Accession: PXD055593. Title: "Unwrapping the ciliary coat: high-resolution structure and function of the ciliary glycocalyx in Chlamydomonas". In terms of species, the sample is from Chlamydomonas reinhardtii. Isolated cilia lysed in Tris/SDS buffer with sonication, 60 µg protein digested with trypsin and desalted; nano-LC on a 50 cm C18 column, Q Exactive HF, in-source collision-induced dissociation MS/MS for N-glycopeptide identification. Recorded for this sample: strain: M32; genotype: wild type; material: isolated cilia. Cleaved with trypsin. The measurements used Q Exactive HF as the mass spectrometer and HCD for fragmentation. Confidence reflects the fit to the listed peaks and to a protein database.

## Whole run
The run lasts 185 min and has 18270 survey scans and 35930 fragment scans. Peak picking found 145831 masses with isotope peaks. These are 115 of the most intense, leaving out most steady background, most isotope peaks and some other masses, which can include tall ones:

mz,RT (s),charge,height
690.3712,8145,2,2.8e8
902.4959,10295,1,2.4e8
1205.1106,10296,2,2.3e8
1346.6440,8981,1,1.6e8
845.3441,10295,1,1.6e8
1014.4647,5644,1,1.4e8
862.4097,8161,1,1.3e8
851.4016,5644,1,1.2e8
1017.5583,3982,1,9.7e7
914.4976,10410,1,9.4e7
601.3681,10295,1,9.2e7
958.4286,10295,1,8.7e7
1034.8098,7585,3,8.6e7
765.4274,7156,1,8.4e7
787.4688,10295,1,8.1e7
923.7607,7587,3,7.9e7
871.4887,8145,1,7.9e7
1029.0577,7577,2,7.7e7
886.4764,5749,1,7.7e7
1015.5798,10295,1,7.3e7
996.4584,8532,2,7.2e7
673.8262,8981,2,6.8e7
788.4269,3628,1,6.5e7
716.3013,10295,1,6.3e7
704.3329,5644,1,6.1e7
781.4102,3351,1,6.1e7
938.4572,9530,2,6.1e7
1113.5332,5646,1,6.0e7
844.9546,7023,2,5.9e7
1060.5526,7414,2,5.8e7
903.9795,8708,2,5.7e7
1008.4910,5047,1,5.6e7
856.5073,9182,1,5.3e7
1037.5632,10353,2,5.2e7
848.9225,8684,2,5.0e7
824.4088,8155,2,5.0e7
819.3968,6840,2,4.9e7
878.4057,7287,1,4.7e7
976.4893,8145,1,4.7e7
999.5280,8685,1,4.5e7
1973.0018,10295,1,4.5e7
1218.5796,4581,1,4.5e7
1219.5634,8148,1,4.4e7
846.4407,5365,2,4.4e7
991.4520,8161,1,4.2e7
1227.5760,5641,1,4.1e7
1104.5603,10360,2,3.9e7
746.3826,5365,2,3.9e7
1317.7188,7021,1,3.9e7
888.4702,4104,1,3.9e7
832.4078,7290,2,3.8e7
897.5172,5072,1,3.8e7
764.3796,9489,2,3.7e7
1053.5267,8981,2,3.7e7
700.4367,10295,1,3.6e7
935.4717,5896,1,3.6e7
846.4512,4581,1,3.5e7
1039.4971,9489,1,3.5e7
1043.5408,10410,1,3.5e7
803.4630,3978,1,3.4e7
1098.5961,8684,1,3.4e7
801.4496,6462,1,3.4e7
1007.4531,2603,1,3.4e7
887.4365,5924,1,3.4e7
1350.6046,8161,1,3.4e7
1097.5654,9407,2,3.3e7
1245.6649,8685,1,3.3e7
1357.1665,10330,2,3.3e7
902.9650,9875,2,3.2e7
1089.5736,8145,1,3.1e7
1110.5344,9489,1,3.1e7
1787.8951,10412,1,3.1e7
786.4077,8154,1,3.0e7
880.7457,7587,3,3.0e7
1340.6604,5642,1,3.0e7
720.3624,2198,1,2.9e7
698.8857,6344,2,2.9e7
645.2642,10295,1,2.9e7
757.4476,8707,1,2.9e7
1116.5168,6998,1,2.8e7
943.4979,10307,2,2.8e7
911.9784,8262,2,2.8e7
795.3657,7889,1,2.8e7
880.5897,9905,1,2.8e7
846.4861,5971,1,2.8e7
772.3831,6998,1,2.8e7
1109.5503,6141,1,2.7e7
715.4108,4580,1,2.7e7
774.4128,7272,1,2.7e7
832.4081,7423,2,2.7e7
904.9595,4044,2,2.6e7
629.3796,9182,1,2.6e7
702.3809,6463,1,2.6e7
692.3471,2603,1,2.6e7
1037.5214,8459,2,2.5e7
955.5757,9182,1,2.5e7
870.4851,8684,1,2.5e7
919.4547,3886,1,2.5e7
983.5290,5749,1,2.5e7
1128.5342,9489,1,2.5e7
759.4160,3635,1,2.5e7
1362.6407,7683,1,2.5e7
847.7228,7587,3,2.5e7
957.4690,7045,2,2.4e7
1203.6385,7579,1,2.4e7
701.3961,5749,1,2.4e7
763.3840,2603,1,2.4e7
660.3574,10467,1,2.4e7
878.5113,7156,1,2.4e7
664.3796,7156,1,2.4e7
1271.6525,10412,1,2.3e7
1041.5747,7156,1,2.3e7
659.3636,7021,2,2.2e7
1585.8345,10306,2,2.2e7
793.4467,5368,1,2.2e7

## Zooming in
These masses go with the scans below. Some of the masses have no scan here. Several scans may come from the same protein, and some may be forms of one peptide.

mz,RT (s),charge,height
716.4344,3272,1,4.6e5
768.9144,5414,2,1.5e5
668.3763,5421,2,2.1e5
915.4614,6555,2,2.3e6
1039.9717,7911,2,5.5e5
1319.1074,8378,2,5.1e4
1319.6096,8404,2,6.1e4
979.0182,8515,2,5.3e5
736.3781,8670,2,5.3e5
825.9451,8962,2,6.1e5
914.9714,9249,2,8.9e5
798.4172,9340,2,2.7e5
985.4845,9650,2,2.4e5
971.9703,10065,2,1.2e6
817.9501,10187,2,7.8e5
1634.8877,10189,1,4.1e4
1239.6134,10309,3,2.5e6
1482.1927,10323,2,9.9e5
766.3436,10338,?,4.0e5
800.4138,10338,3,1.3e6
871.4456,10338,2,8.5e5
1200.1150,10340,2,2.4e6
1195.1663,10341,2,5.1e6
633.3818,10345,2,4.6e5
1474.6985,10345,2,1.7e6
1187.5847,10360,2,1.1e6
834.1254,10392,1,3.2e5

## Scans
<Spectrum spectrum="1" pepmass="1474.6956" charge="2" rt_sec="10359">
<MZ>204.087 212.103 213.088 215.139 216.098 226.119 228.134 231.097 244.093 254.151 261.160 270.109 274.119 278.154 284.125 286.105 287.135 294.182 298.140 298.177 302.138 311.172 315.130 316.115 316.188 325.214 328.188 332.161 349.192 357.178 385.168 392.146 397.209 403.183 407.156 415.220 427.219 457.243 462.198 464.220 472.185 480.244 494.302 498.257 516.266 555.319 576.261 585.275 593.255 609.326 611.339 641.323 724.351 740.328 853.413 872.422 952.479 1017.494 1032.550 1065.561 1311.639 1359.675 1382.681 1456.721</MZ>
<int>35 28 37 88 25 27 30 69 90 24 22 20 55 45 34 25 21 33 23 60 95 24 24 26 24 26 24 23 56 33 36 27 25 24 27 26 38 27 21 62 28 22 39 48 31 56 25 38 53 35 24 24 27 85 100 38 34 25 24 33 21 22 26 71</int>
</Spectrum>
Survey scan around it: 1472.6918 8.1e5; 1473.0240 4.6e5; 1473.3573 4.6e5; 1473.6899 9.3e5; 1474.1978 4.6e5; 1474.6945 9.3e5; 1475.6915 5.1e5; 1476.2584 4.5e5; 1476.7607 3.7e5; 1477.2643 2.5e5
Peptide: TLTEALNEYNETNAAMDLVLFEDAMK isolated at M+2 - 0.40 / TLTEALNEYN[+0.9840]ETNAAMDLVLFEDAMK isolated at M+1 - 0.25 / TLTEALNEYNETN[+0.9840]AAMDLVLFEDAMK isolated at M+1 - 0.25
The 1 Da shift has two readings: isotope or deamidation.
Interpreted peaks, assuming the first:
b2: 215.139
y2: 278.154
int(TNA): 287.135
b3-H2O: 298.177
int(EDA): 316.115
b3: 316.188
int(DLV): 328.188
y3-NH3: 332.161
y3: 349.192
int(LNE): 357.178
int(FED): 392.146
int(NEY): 407.156
int(LTEA): 415.220
b4-H2O: 427.219
y4: 464.220
b5-H2O: 498.257
b5: 516.266
y5: 593.255
b6-H2O: 611.339
y6: 740.328
y7: 853.413
b8: 872.422
y8: 952.479
b9-H2O: 1017.494
y9: 1065.561
y11: 1311.639
y12: 1382.681

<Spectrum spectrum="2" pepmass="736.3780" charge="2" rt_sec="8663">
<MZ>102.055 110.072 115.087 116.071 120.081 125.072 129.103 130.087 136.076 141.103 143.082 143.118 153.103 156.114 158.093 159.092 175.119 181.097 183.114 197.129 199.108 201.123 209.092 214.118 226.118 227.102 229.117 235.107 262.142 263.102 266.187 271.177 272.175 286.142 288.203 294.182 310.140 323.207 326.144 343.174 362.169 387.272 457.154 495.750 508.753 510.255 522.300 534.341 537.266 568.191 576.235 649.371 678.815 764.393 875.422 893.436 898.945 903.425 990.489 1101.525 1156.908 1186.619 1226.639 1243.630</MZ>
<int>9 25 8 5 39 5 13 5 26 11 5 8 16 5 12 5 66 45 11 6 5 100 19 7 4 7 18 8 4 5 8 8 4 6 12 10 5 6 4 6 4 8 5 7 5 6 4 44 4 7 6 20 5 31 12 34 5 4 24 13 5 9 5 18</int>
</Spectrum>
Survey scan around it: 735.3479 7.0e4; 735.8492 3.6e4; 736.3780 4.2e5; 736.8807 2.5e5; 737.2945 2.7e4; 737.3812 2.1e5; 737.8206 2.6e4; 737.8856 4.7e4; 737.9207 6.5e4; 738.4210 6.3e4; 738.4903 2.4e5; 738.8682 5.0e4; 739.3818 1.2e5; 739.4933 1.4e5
Peptide: DLGLT[-18.0106]PEDDFVLR - 0.90
Interpreted peaks:
immonium E: 102.055
immonium F: 120.081
int(T[-18.0106]P-CO): 153.103
y1-NH3: 158.093
y1: 175.119
int(T[-18.0106]P): 181.097
int(LT[-18.0106]): 197.129
int(PE-CO): 199.108
a2: 201.123
int(PE-H2O): 209.092
int(PE): 227.102
b2: 229.117
int(DF-CO): 235.107
int(DF): 263.102
y2-NH3: 271.177
b3: 286.142
y2: 288.203
int(LT[-18.0106]P): 294.182
int(T[-18.0106]PE): 310.140
int(DFV): 362.169
y3: 387.272
int(PEDD): 457.154
y8++: 495.750
y4: 534.341
y9++: 537.266
y5: 649.371
y6: 764.393
y7-H2O: 875.422
y7: 893.436
y8: 990.489
y10: 1186.619
y11: 1243.630

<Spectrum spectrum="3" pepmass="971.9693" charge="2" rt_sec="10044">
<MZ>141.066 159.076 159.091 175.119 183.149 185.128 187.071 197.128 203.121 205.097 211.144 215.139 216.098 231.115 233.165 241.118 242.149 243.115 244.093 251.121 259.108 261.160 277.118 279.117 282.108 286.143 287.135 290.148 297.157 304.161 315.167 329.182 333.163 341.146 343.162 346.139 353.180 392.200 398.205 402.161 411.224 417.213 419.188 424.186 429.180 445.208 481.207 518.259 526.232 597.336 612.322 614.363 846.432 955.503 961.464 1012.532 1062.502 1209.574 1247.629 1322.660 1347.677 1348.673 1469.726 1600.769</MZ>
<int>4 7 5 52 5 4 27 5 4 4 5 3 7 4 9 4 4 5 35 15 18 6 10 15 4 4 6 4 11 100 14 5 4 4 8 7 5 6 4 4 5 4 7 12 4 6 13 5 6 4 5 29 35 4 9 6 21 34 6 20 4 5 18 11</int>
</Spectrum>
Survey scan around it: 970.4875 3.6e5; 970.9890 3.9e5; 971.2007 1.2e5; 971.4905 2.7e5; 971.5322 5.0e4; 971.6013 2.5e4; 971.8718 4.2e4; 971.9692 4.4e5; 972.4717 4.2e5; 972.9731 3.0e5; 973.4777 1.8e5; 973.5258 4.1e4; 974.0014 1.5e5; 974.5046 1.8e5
Peptide: GEGVMFLFTDSQIVDER - 0.99
Interpreted peaks:
a2: 159.076
y1: 175.119
b2: 187.071
int(VM-CO): 203.121
a3: 216.098
int(VM): 231.115
int(FL-CO): 233.165
int(QI): 242.149
b3: 244.093
int(MF-CO): 251.121
int(FL): 261.160
int(MF): 279.117
y2-NH3: 287.135
y2: 304.161
a4: 315.167
int(SQI): 329.182
b4: 343.162
int(MFL): 392.200
y3-NH3: 402.161
y3: 419.188
y4: 518.259
y7: 846.432
y8: 961.464
y9: 1062.502
y10: 1209.574
y11: 1322.660
y12: 1469.726
y13: 1600.769

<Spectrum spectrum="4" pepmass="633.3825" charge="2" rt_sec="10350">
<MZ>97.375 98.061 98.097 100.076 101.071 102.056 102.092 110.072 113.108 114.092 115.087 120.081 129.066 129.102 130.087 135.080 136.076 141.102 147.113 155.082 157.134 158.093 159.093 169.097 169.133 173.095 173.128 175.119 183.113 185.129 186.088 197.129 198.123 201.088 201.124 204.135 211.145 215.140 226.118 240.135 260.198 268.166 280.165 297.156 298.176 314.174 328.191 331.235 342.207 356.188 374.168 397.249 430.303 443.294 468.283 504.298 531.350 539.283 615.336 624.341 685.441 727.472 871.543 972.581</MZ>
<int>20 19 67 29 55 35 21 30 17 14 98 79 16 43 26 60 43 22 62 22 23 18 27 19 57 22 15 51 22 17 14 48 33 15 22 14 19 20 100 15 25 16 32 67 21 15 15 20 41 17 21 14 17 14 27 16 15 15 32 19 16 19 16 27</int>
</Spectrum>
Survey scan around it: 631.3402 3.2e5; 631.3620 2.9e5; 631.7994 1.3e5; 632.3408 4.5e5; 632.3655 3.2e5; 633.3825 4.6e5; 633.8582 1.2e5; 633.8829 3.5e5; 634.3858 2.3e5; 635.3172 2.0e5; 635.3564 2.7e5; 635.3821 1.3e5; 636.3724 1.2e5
Peptide: PQAIEPVTVAIK - 0.99
Interpreted peaks:
immonium Q: 101.071
immonium E: 102.056
y1-H2O: 129.102
y1-NH3: 130.087
y1: 147.113
a2: 198.123
b2: 226.118
y2: 260.198
int(PVT-H2O): 280.165
b3: 297.156
int(PVT): 298.176
y3: 331.235
y4: 430.303
int(PVTVA): 468.283
y5: 531.350
b5: 539.283
y7: 727.472

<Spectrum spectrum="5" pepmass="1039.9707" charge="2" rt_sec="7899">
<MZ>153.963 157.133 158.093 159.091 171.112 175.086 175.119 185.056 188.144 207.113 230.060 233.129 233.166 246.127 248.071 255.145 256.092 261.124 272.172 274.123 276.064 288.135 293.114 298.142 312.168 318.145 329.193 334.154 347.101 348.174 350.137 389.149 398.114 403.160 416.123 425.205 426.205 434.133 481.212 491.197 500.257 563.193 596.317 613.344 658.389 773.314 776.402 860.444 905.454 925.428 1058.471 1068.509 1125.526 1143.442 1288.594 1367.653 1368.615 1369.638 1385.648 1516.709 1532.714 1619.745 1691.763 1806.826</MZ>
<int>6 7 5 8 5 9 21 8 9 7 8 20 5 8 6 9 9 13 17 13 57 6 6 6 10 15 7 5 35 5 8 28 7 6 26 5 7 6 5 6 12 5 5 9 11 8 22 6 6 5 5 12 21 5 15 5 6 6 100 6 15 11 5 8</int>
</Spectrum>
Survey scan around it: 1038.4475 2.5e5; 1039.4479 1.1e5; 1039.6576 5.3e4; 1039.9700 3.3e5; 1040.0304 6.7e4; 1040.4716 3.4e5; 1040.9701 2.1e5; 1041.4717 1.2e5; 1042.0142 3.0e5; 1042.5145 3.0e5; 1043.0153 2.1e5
Peptide: IC[+57.0215]DASFPYGYEYLGNGPR - 0.99
Interpreted peaks:
y1-NH3: 158.093
int(LG): 171.112
y1: 175.119
int(PY-CO): 233.129
a2: 246.127
int(C[+57.0215]D-CO): 248.071
y2-NH3: 255.145
int(PY): 261.124
y2: 272.172
b2: 274.123
int(C[+57.0215]D): 276.064
int(YE): 293.114
y3-NH3: 312.168
int(PYG): 318.145
y3: 329.193
int(C[+57.0215]DA): 347.101
int(GYE): 350.137
b3: 389.149
y4-NH3: 426.205
int(C[+57.0215]DAS): 434.133
y5: 500.257
y6-NH3: 596.317
y6: 613.344
int(PYGYEY): 773.314
y7: 776.402
y8: 905.454
y9: 1068.509
y10: 1125.526
y11: 1288.594
y12-NH3: 1368.615
y12: 1385.648
y13: 1532.714
y14: 1619.745

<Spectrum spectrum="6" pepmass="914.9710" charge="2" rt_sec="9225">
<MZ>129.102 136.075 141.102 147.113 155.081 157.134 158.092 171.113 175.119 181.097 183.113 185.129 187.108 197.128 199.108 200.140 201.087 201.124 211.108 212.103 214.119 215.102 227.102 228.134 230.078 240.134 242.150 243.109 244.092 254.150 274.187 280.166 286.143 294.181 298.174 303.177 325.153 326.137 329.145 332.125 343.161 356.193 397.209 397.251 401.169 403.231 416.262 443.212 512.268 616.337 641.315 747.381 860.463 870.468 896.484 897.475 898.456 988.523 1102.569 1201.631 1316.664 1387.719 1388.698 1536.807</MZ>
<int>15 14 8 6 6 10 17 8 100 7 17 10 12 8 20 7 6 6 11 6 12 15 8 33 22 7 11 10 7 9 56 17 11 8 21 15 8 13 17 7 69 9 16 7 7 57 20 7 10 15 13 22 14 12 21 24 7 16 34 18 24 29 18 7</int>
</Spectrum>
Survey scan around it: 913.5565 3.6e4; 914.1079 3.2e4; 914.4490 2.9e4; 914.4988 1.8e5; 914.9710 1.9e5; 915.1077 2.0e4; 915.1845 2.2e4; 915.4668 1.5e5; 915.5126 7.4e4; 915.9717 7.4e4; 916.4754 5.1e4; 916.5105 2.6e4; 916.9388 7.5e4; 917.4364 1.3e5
Peptide: LNDVADVNQIMAEIQR - 0.99
Interpreted peaks:
y1-NH3: 158.092
int(VA): 171.113
y1: 175.119
int(DV-CO): 187.108
a2: 200.140
int(AE): 201.087
b2-NH3: 211.108
int(VN): 214.119
int(DV): 215.102
b2: 228.134
int(ND): 230.078
int(QI): 242.150
int(NQ): 243.109
y2: 303.177
b3-H2O: 325.153
b3-NH3: 326.137
int(NDV): 329.145
int(MAE): 332.125
b3: 343.161
int(NQI): 356.193
int(DVAD): 401.169
y3: 416.262
y5: 616.337
y6: 747.381
y7: 860.463
y8: 988.523
y9: 1102.569
y10: 1201.631
y11: 1316.664

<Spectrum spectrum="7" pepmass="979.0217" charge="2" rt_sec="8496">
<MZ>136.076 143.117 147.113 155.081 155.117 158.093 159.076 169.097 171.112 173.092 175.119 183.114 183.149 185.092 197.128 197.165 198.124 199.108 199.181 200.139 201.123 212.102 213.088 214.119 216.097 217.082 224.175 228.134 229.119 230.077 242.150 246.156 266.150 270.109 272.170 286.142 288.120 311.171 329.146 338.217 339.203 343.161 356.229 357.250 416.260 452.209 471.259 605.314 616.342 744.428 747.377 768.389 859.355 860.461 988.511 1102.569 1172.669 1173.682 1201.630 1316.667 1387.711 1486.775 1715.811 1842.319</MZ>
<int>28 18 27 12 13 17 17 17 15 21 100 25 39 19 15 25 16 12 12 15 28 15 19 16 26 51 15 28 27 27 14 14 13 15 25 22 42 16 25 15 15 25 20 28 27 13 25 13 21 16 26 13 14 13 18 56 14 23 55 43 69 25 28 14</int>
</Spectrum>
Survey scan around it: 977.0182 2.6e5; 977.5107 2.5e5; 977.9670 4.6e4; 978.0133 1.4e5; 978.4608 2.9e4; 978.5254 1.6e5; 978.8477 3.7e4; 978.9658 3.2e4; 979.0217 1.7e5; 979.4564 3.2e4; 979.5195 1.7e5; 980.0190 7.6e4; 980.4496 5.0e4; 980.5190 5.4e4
Against scan 6, the neutral mass is about 128.10 Da heavier. Recurring here: scan 6's y3, y5, y6, y7, y8, y9, y10 and y11. Shifted by that mass: scan 6's b2 to 356.229 (b3 here), b3 to 471.259 (b4 here).
Peptide: KLNDVADVNQIMAEIQR - 0.99
Interpreted peaks:
y1-NH3: 158.093
y1: 175.119
b2-H2O: 224.175
int(DVA): 286.142
int(NDV): 329.146
b3-H2O: 338.217
b3-NH3: 339.203
int(LND): 343.161
b3: 356.229
y3: 416.260
b4: 471.259
y5: 616.342
y6: 747.377
y7: 860.461
y8: 988.511
y9: 1102.569
y10: 1201.630
y11: 1316.667
y12: 1387.711
y13: 1486.775
y15: 1715.811

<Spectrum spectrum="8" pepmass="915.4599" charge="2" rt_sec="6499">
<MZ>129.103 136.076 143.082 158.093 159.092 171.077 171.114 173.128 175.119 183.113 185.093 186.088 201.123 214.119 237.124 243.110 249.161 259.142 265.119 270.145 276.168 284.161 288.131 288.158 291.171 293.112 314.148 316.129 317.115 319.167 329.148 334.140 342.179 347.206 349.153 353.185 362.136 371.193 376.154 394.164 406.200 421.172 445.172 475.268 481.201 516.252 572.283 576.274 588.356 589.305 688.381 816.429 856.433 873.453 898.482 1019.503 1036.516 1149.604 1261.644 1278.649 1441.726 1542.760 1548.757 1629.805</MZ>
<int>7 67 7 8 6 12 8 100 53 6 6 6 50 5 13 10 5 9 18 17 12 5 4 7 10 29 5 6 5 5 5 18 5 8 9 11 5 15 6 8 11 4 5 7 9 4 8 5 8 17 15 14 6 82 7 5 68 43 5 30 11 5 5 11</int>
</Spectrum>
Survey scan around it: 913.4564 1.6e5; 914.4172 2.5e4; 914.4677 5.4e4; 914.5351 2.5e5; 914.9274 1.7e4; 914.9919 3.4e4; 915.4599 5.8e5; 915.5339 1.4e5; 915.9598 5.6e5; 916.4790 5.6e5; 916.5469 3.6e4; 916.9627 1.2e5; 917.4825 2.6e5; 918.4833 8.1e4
Peptide: SISTYELYGQVNQATR - 0.99
Interpreted peaks:
immonium Y: 136.076
y1-NH3: 158.093
a2: 173.128
y1: 175.119
b2-H2O: 183.113
int(GQ): 186.088
b2: 201.123
int(VN): 214.119
int(TY-CO): 237.124
int(NQ): 243.110
y2-NH3: 259.142
int(TY): 265.119
b3-H2O: 270.145
y2: 276.168
b3: 288.158
int(YE): 293.112
int(NQA): 314.148
int(QVN): 342.179
y3: 347.206
int(YGQ): 349.153
b4-H2O: 371.193
int(TYE-H2O): 376.154
int(TYE): 394.164
int(YEL): 406.200
y4: 475.268
y5-NH3: 572.283
y5: 589.305
y6: 688.381
y7: 816.429
y8-NH3: 856.433
y8: 873.453
y9-NH3: 1019.503
y9: 1036.516
y10: 1149.604
y11: 1278.649
y12: 1441.726
y13: 1542.760
y14: 1629.805

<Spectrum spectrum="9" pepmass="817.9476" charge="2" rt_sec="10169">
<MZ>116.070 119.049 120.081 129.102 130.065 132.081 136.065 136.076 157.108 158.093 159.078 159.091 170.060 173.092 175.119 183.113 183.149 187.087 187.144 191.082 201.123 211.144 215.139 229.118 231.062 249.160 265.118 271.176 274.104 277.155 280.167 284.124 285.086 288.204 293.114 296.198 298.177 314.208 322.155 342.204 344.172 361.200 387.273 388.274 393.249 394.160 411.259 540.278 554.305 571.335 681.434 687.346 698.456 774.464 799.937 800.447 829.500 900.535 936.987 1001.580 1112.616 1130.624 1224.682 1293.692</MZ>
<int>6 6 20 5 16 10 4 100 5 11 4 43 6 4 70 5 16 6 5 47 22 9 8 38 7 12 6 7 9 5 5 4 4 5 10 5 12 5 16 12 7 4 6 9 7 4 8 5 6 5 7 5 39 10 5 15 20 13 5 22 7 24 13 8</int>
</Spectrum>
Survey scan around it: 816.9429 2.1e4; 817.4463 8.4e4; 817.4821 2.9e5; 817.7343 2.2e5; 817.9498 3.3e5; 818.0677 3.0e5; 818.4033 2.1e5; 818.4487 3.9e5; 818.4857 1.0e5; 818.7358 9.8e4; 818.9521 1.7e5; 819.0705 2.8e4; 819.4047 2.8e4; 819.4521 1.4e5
Peptide: LDLYETAMPISLIR - 0.99
Interpreted peaks:
immonium Y: 136.076
y1-H2O: 157.108
y1-NH3: 158.093
int(TA): 173.092
y1: 175.119
int(PI-CO): 183.149
a2: 201.123
int(PI): 211.144
b2: 229.118
int(LY-CO): 249.160
int(YE-CO): 265.118
y2-NH3: 271.176
int(LY): 277.155
int(PIS-H2O): 280.167
y2: 288.204
int(YE): 293.114
int(PIS): 298.177
a3: 314.208
b3: 342.204
int(YET): 394.160
int(PISL): 411.259
y6-NH3: 681.434
y6: 698.456
y7: 829.500
y8: 900.535
y9: 1001.580
y10-H2O: 1112.616
y10: 1130.624
y11: 1293.692

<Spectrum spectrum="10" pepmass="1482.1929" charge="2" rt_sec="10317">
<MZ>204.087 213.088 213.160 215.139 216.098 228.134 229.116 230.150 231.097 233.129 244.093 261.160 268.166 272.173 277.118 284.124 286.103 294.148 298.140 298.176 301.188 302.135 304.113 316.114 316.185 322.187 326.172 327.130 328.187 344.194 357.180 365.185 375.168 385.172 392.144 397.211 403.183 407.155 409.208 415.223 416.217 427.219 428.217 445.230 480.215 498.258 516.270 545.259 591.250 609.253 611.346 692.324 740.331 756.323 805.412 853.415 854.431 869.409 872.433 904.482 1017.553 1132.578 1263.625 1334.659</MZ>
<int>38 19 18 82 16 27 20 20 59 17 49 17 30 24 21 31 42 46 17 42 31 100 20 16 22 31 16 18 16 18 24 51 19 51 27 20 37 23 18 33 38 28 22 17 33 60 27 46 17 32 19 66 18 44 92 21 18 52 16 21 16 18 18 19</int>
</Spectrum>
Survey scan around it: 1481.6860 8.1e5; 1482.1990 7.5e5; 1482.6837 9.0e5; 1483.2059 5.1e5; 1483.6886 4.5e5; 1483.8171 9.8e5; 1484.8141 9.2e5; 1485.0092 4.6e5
Peptide: TLTEALNEYNETNAAMDLVLFEDAM[+15.9949]K isolated at M+1 - 0.50 / TLTEALNEYN[+0.9840]ETNAAMDLVLFEDAM[+15.9949]K - 0.20 / TLTEALNEYNETN[+0.9840]AAMDLVLFEDAM[+15.9949]K - 0.15
The 1 Da shift has two readings: isotope or deamidation.
Interpreted peaks, assuming the first:
b2: 215.139
y2-CH4SO: 230.150
int(TEA-H2O): 284.124
y2: 294.148
b3-H2O: 298.176
y3-CH4SO: 301.188
int(TEA): 302.135
int(EDA): 316.114
b3: 316.185
int(DLV): 328.187
y3: 365.185
int(FED): 392.144
int(NEY): 407.155
y4-CH4SO: 416.217
b4-H2O: 427.219
int(EALN): 428.217
b4: 445.230
y4: 480.215
b5-H2O: 498.258
b5: 516.270
y5-CH4SO: 545.259
y5-H2O: 591.250
y5: 609.253
b6-H2O: 611.346
y6-CH4SO: 692.324
y6: 756.323
y7-CH4SO: 805.412
b8-H2O: 854.431
y7: 869.409
b8: 872.433
y8-CH4SO: 904.482
y11-CH4SO: 1263.625
y12-CH4SO: 1334.659

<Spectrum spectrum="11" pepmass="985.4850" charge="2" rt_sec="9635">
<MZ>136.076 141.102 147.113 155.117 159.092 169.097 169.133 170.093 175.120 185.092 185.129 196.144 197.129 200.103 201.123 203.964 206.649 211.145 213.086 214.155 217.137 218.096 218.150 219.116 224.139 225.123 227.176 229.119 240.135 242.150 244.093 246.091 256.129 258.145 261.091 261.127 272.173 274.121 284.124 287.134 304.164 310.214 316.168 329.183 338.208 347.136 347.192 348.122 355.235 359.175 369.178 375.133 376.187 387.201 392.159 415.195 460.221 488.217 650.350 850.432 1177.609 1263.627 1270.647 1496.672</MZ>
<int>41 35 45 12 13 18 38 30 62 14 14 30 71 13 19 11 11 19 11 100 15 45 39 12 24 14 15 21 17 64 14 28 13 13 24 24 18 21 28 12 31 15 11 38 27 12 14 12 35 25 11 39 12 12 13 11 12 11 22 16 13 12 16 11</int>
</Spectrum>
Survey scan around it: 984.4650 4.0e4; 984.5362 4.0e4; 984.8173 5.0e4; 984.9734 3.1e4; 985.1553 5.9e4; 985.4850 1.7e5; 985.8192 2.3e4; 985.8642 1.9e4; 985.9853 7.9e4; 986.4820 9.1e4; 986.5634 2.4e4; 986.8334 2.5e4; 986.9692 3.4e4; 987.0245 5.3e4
Peptide: QLIMENM[+15.9949]LMAEGFVEAK - 0.65 / QLIMENMLM[+15.9949]AEGFVEAK - 0.20 / other - 0.15
The peaks do not settle the modification site.
Interpreted peaks, assuming the first:
y1: 147.113
y2-NH3: 201.123
a2: 214.155
y2: 218.150
b2-H2O: 224.139
b2-NH3: 225.123
b2: 242.150
int(GFV): 304.164
int(LMA): 316.168
y3-H2O: 329.183
b3-NH3: 338.208
y3: 347.192
b3: 355.235
int(MEN): 375.133
int(FVE): 376.187
int(IMEN): 488.217
y6: 650.350
y8: 850.432

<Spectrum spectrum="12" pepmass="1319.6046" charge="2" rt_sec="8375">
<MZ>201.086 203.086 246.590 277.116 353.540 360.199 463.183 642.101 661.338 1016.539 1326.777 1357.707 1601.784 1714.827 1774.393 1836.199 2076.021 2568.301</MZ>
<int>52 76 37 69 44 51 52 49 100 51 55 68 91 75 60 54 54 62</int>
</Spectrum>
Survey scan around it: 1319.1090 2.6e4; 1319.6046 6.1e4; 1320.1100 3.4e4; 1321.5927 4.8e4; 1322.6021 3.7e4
Peptide: MAEEDFEALEDNQVQVQGMIANR isolated at M+1 - 0.90
Interpreted peaks:
int(AE): 201.086
b2: 203.086
y3: 360.199
int(DFEA): 463.183
y6: 661.338
y9: 1016.539
y12: 1357.707
y14: 1601.784
y15: 1714.827

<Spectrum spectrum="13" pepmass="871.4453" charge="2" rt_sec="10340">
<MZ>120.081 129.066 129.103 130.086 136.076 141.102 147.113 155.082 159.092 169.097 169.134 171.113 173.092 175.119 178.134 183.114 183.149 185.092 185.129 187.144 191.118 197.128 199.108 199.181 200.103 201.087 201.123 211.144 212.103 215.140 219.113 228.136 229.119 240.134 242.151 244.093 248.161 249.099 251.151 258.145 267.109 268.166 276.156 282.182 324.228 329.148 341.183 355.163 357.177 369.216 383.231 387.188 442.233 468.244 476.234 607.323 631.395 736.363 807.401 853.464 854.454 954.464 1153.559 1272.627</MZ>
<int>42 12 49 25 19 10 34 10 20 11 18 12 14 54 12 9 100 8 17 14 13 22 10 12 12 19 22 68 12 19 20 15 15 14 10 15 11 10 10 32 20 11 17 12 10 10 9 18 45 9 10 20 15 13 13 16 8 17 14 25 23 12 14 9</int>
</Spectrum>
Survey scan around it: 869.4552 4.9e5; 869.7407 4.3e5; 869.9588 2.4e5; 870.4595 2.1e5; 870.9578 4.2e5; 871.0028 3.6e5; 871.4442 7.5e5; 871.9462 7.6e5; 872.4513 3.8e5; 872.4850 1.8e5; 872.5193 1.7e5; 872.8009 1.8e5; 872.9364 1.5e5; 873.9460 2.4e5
Peptide: IDQLHEAFAQLAEEK - 0.99
Interpreted peaks:
immonium F: 120.081
y1-H2O: 129.103
y1-NH3: 130.086
y1: 147.113
a2: 201.123
b2: 229.119
y2-H2O: 258.145
y2: 276.156
b3: 357.177
y3-H2O: 387.188
int(QLAE): 442.233
y8++: 468.244
y4: 476.234
b5: 607.323
b6: 736.363
b7: 807.401
b8: 954.464
b10: 1153.559
y11: 1272.627

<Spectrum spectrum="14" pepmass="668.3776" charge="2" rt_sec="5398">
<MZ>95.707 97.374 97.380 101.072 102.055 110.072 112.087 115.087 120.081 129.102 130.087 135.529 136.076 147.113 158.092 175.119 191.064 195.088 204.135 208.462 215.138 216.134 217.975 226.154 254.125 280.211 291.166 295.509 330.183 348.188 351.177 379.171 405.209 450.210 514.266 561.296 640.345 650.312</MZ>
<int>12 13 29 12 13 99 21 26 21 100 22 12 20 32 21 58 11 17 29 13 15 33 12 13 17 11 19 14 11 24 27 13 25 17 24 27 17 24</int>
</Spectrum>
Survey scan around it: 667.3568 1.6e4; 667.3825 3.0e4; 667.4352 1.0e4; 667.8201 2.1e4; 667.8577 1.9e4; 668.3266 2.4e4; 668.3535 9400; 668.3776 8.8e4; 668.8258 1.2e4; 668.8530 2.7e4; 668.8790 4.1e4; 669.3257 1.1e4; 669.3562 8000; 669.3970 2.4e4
Peptide: PSGHALLVGVGGSGK - 0.99
Interpreted peaks:
immonium H: 110.072
y1-H2O: 129.102
y1-NH3: 130.087
y1: 147.113
y2: 204.135
y3: 291.166
y4: 348.188
a4: 351.177
b4: 379.171
y5: 405.209
b5: 450.210
y7: 561.296

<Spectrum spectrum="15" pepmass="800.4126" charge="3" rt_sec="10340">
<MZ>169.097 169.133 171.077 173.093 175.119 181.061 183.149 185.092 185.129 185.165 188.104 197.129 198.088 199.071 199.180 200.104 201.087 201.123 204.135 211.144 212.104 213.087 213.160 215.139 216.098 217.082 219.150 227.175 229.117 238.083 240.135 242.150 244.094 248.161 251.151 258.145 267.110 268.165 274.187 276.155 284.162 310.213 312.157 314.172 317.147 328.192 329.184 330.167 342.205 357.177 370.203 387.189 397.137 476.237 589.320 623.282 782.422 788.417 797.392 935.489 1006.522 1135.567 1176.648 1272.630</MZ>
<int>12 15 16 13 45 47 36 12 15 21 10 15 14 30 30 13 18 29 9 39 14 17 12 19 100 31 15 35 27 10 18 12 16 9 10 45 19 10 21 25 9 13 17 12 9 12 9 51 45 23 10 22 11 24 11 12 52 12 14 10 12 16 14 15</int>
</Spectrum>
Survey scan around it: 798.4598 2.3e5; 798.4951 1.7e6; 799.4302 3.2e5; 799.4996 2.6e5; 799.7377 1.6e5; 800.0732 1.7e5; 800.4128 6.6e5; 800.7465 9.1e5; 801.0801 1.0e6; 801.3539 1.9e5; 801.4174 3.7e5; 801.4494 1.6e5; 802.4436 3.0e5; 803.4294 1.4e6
Against scan 13, this peptide measures about 657.34 Da heavier. The two peak together, so the shorter may have broken off the longer in the ion source. Shared peaks include scan 13's y2, y4 and y11.
Peptide: SQTDLLIDQLHEAFAQLAEEK - 0.99
Interpreted peaks:
a2: 188.104
b2-H2O: 198.088
b2-NH3: 199.071
b2: 216.098
y2-H2O: 258.145
y2: 276.155
int(TDL-H2O): 312.157
int(LAE): 314.172
b3: 317.147
int(TDL): 330.167
int(DLL): 342.205
int(IDQ): 357.177
y3-H2O: 387.189
y4: 476.237
y5: 589.320
y7: 788.417
b14-H2O++: 797.392
y8: 935.489
y9: 1006.522
y10: 1135.567
y11: 1272.630

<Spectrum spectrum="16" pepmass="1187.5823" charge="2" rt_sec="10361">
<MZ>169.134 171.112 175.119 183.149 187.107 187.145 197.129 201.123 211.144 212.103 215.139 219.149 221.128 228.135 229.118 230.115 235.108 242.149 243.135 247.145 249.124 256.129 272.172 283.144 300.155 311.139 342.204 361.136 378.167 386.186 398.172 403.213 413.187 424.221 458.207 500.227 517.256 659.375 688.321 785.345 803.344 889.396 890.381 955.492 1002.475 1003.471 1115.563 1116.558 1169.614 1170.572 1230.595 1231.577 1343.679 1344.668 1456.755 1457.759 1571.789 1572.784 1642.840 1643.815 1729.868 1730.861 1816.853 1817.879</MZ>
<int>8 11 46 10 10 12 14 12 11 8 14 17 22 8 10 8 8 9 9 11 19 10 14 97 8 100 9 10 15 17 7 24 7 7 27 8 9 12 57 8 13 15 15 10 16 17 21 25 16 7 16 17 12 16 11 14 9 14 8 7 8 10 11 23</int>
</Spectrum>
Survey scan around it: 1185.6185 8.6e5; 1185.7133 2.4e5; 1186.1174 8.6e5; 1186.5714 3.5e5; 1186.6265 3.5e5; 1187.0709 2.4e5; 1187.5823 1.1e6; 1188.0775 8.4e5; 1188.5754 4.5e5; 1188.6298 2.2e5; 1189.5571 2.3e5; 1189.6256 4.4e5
Peptide: FYFVSSADLLDILSN[+0.9840]GNNPMR - 0.98
Interpreted peaks:
y1: 175.119
int(VS): 187.107
int(LS): 201.123
int(NP): 212.103
int(FV-CO): 219.149
int(DL): 229.118
int(FV): 247.145
a2: 283.144
int(ADL): 300.155
b2: 311.139
int(DLL): 342.204
int(SSAD): 361.136
y3-NH3: 386.186
y3: 403.213
b3: 458.207
y4-NH3: 500.227
y4: 517.256
y6: 688.321
y7: 803.344
y8: 890.381
y9: 1003.471
y10: 1116.558
y11: 1231.577
y12: 1344.668
y13: 1457.759
b14: 1571.789
y14: 1572.784
y15: 1643.815
y16: 1730.861
y17: 1817.879

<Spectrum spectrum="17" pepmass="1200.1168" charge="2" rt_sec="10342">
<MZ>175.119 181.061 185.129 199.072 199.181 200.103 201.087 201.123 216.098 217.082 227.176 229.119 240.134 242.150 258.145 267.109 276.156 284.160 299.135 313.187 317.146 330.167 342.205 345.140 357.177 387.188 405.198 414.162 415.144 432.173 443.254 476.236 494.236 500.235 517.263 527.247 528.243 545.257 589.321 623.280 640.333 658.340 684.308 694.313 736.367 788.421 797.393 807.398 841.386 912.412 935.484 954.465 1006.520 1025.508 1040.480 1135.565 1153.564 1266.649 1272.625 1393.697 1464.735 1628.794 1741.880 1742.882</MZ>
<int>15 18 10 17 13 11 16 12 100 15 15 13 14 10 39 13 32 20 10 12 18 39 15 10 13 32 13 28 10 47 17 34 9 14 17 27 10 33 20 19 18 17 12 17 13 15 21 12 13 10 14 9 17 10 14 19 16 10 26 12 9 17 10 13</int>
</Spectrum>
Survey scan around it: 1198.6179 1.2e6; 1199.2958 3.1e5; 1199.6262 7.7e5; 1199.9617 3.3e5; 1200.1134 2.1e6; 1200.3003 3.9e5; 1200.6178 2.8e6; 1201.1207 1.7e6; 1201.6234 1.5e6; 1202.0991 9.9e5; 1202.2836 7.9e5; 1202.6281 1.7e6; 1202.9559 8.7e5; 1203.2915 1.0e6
The same neutral mass as scan 15, at another charge and at about the same time. Shared peaks include that scan's y2, y4, y5, y7, y8, y9, y10 and y11.
Peptide: SQTDLLIDQLHEAFAQLAEEK - 0.99
Interpreted peaks:
int(LA): 185.129
b2-NH3: 199.072
int(LL-CO): 199.181
int(AQ): 200.103
int(EA): 201.087
int(DL-CO): 201.123
b2: 216.098
int(TD): 217.082
int(LL): 227.176
int(DL): 229.119
int(QL): 242.150
y2-H2O: 258.145
int(HE): 267.109
y2: 276.156
b3-H2O: 299.135
int(AQL): 313.187
b3: 317.146
int(TDL): 330.167
int(DLL): 342.205
int(QTD): 345.140
int(IDQ): 357.177
y3-H2O: 387.188
y3: 405.198
b4-H2O: 414.162
b4-NH3: 415.144
b4: 432.173
y4: 476.236
int(DQLH): 494.236
a5: 517.263
b5-H2O: 527.247
b5: 545.257
y5: 589.321
b6-H2O: 640.333
b6: 658.340
y7: 788.421
b14-H2O++: 797.393
y8: 935.484
y9: 1006.520
y10: 1135.565
y11: 1272.625
b12: 1393.697
b13: 1464.735
y14: 1628.794
y15: 1741.880
y15 13C: 1742.882

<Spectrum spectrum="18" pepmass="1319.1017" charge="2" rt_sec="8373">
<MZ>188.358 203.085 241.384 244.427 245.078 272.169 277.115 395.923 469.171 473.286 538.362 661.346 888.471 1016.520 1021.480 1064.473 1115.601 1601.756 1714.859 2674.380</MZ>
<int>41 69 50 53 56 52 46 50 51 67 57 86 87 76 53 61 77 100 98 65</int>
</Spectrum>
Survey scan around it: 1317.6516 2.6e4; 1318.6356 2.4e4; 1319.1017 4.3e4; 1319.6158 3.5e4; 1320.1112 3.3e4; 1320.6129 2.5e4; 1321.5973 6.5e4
Peptide: MAEEDFEALEDNQVQVQGMIANR - 0.90
Interpreted peaks:
b2: 203.085
int(ED): 245.078
y4: 473.286
y6: 661.346
y8: 888.471
y9: 1016.520
y10: 1115.601
y14: 1601.756
y15: 1714.859

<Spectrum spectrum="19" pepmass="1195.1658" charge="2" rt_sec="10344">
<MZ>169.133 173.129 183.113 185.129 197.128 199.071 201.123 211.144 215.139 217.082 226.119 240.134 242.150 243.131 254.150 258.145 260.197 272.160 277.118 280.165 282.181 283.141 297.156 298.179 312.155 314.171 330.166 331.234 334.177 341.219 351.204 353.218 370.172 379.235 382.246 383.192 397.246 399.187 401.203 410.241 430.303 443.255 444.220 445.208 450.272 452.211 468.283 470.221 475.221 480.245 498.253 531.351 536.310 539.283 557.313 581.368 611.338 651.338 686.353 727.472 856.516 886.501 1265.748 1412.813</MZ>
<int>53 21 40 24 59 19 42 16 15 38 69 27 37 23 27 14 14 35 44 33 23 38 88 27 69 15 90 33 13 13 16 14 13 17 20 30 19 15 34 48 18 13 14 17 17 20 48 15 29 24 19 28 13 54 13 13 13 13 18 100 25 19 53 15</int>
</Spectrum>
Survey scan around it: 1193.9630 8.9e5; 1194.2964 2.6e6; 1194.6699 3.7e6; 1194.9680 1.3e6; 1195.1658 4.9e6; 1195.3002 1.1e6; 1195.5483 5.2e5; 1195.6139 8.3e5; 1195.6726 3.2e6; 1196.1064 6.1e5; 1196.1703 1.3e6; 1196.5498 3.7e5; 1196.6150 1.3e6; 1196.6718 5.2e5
Peptide: LSELASVFEFPQAIEPVTVAIK isolated at M+1 - 0.99
Interpreted peaks:
a2: 173.129
b2-H2O: 183.113
b2: 201.123
int(ASV-H2O): 240.134
int(LAS-H2O): 254.150
int(ASV): 258.145
y2: 260.197
int(LAS): 272.160
int(PVT-H2O): 280.165
int(PQA): 297.156
int(PVT): 298.179
b3-H2O: 312.155
int(ELA): 314.171
b3: 330.166
y3: 331.234
int(SVF): 334.177
int(PVTV): 397.246
int(SELA): 401.203
int(PQAI): 410.241
y4: 430.303
int(PVTVA): 468.283
y5: 531.351
int(PQAIE): 539.283
int(PVTVAI): 581.368
y7: 727.472
y8: 856.516
y12: 1265.748
y13: 1412.813

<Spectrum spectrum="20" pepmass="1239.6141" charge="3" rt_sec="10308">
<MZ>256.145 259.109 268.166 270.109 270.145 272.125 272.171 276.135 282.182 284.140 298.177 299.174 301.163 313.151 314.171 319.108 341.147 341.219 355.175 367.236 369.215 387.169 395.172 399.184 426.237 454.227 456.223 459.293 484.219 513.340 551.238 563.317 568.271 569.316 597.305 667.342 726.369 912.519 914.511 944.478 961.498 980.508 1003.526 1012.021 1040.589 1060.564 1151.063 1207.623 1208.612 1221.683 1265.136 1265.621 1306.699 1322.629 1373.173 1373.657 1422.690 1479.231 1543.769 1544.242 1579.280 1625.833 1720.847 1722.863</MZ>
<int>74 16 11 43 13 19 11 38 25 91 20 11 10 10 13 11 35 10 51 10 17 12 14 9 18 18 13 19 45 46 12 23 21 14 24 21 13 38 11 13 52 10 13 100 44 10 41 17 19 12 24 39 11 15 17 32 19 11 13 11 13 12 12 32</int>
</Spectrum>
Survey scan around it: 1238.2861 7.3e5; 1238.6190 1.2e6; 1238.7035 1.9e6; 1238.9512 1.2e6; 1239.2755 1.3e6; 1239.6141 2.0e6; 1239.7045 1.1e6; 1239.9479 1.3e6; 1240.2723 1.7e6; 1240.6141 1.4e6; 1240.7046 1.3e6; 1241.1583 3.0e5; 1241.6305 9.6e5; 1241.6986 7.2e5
Peptide: FQPWAELVTDIDYDGSRPMSTVFVPTAETSSLR isolated at M+1 - 0.99
Interpreted peaks:
b2-NH3: 259.109
int(PTA): 270.145
b2: 276.135
int(VPT): 298.177
int(GSR): 301.163
int(AEL): 314.171
b3-H2O: 355.175
int(VPTA): 369.215
int(WAE): 387.169
int(PWAE): 484.219
y5: 563.317
int(PWAEL): 597.305
y9-NH3: 944.478
y9: 961.498
y19++: 1012.021
y10: 1060.564
y21++: 1151.063
y11: 1207.623
y23++: 1265.136
y12: 1306.699
y24++: 1322.629
y25++: 1373.173
y26++: 1422.690
y27++: 1479.231
y28++: 1543.769
y29++: 1579.280
y15: 1625.833
y31++: 1720.847
y16: 1722.863

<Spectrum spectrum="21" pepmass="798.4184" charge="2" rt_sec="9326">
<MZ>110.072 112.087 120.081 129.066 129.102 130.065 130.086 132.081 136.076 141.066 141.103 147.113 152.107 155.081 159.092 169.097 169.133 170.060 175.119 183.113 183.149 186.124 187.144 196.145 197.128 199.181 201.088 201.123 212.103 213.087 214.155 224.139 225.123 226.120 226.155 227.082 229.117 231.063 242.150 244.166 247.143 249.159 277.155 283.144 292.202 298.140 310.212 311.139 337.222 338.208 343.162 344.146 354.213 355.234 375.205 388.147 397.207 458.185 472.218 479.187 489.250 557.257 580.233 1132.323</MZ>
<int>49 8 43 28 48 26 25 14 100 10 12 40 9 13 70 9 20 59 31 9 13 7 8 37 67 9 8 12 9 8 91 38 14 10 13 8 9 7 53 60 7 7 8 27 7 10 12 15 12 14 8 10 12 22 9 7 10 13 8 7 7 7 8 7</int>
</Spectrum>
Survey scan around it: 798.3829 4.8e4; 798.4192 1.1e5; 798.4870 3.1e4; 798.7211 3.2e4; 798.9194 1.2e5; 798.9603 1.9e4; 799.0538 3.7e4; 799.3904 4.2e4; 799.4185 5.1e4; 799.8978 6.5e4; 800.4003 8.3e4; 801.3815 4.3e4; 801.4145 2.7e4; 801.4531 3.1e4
Peptide: QLIYFVDDLNMPK - 0.90
Interpreted peaks:
immonium F: 120.081
y1-H2O: 129.102
y1-NH3: 130.086
immonium Y: 136.076
y1: 147.113
a2: 214.155
b2-H2O: 224.139
b2-NH3: 225.123
y2-H2O: 226.155
b2: 242.150
y2: 244.166
b3-H2O: 337.222
b3-NH3: 338.208
int(DLN): 343.162
int(DDL): 344.146
b3: 355.234
y3: 375.205
int(DDLN): 458.185
y4-NH3: 472.218
y4: 489.250

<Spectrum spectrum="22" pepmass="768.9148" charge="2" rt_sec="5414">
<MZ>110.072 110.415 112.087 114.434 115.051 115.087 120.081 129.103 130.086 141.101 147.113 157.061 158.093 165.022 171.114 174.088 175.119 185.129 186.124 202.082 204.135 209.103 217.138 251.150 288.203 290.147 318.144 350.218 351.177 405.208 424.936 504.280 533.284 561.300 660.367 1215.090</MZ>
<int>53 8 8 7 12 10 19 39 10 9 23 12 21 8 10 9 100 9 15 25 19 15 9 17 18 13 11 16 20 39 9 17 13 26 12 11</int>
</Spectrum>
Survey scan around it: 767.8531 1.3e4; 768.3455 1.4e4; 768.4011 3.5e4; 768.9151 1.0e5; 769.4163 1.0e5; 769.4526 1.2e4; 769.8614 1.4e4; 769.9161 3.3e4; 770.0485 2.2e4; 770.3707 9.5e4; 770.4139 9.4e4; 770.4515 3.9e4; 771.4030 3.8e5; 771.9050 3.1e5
Relative to scan 14, this peptide measures about 201.07 Da heavier. Recurring here: scan 14's y1, y2, y5 and y7.
Peptide: SNPSGHALLVGVGGSGK - 0.90
Interpreted peaks:
immonium H: 110.072
y1-H2O: 129.103
y1-NH3: 130.086
y1: 147.113
a2: 174.088
y2-H2O: 186.124
b2: 202.082
y2: 204.135
y5: 405.208
y6: 504.280
y7: 561.300
y8: 660.367

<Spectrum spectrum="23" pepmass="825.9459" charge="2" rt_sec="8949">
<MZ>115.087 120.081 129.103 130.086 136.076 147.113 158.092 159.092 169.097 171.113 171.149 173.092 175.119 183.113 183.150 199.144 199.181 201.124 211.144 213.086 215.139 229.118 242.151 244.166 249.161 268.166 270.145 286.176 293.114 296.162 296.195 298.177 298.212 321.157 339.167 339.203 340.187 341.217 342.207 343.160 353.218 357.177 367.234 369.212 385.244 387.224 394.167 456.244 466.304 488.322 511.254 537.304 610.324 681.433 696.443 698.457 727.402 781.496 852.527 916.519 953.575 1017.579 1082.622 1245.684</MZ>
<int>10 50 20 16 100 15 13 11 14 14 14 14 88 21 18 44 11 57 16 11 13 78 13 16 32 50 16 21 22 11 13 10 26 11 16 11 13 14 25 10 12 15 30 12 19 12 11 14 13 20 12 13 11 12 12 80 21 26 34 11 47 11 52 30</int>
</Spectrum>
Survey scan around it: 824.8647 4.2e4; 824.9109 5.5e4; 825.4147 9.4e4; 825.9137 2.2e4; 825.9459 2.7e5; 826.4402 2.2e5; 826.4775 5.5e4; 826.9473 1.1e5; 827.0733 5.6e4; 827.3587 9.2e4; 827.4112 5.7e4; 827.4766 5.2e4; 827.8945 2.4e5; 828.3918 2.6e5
Relative to scan 9, the neutral mass is about 16.00 Da heavier. Shared peaks include that scan's b2, b3, y1 and y6. Shifted by that mass: that scan's y8 to 916.519, y9 to 1017.579.
Peptide: LDLYETAM[+15.9949]PISLIR - 0.99
Interpreted peaks:
immonium Y: 136.076
y1-NH3: 158.092
y1: 175.119
a2: 201.124
b2: 229.118
int(PIS): 298.177
b3: 342.207
y4: 488.322
y6-NH3: 681.433
y6: 698.457
y7-CH4SO: 781.496
y8-CH4SO: 852.527
y8: 916.519
y9-CH4SO: 953.575
y9: 1017.579
y10-CH4SO: 1082.622
y11-CH4SO: 1245.684

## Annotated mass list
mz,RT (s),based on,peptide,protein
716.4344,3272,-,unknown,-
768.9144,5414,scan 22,SNPSGHALLVGVGGSGK,ODA11
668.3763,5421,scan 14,PSGHALLVGVGGSGK,ODA11
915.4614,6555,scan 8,SISTYELYGQVNQATR,ODA11
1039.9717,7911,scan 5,IC[+57.0215]DASFPYGYEYLGNGPR,ODA11
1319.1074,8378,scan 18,MAEEDFEALEDNQVQVQGMIANR,ODA11
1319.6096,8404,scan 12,MAEEDFEALEDNQVQVQGMIANR isolated at M+1,ODA11
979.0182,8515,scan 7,KLNDVADVNQIMAEIQR,ODA11
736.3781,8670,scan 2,DLGLT[-18.0106]PEDDFVLR,ODA11
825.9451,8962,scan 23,LDLYETAM[+15.9949]PISLIR,ODA11
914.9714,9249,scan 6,LNDVADVNQIMAEIQR,ODA11
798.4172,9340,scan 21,QLIYFVDDLNMPK,ODA11
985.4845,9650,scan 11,QLIMENM[+15.9949]LMAEGFVEAK (site uncertain),ODA11
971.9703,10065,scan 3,GEGVMFLFTDSQIVDER,ODA11
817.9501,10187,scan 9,LDLYETAMPISLIR,ODA11
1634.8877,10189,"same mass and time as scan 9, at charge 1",LDLYETAMPISLIR,ODA11
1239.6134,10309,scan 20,FQPWAELVTDIDYDGSRPMSTVFVPTAETSSLR isolated at M+1,ODA11
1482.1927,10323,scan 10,TLTEALNEYNETNAAMDLVLFEDAM[+15.9949]K isolated at M+1 (uncertain),ODA11
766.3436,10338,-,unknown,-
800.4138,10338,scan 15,SQTDLLIDQLHEAFAQLAEEK,ODA11
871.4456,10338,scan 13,IDQLHEAFAQLAEEK,ODA11
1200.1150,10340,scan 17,SQTDLLIDQLHEAFAQLAEEK,ODA11
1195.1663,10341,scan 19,LSELASVFEFPQAIEPVTVAIK isolated at M+1,ODA11
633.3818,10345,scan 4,PQAIEPVTVAIK,ODA11
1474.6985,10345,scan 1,TLTEALNEYNETNAAMDLVLFEDAMK isolated at M+2 (uncertain),ODA11
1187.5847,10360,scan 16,FYFVSSADLLDILSN[+0.9840]GNNPMR,ODA11
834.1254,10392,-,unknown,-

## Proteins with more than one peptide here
- Scans 1, 2, 3, 4, 5, 6, 7, 8, 9, 10, 11, 12, 13, 14, 15, 16, 17, 18, 19, 20, 21, 22 and 23: 19 peptides of Dynein alpha chain, flagellar outer arm (ODA11, Q39610). These scans cover residues 1003-1023, 1120-1141, 1313-1335, 1350-1366, 1453-1473, 1671-1688, 1869-1885, 1989-2001, 2065-2080, 2320-2352, 2430-2456, 2672-2697, 2707-2723 and 2767-2783 of its 4499 residues.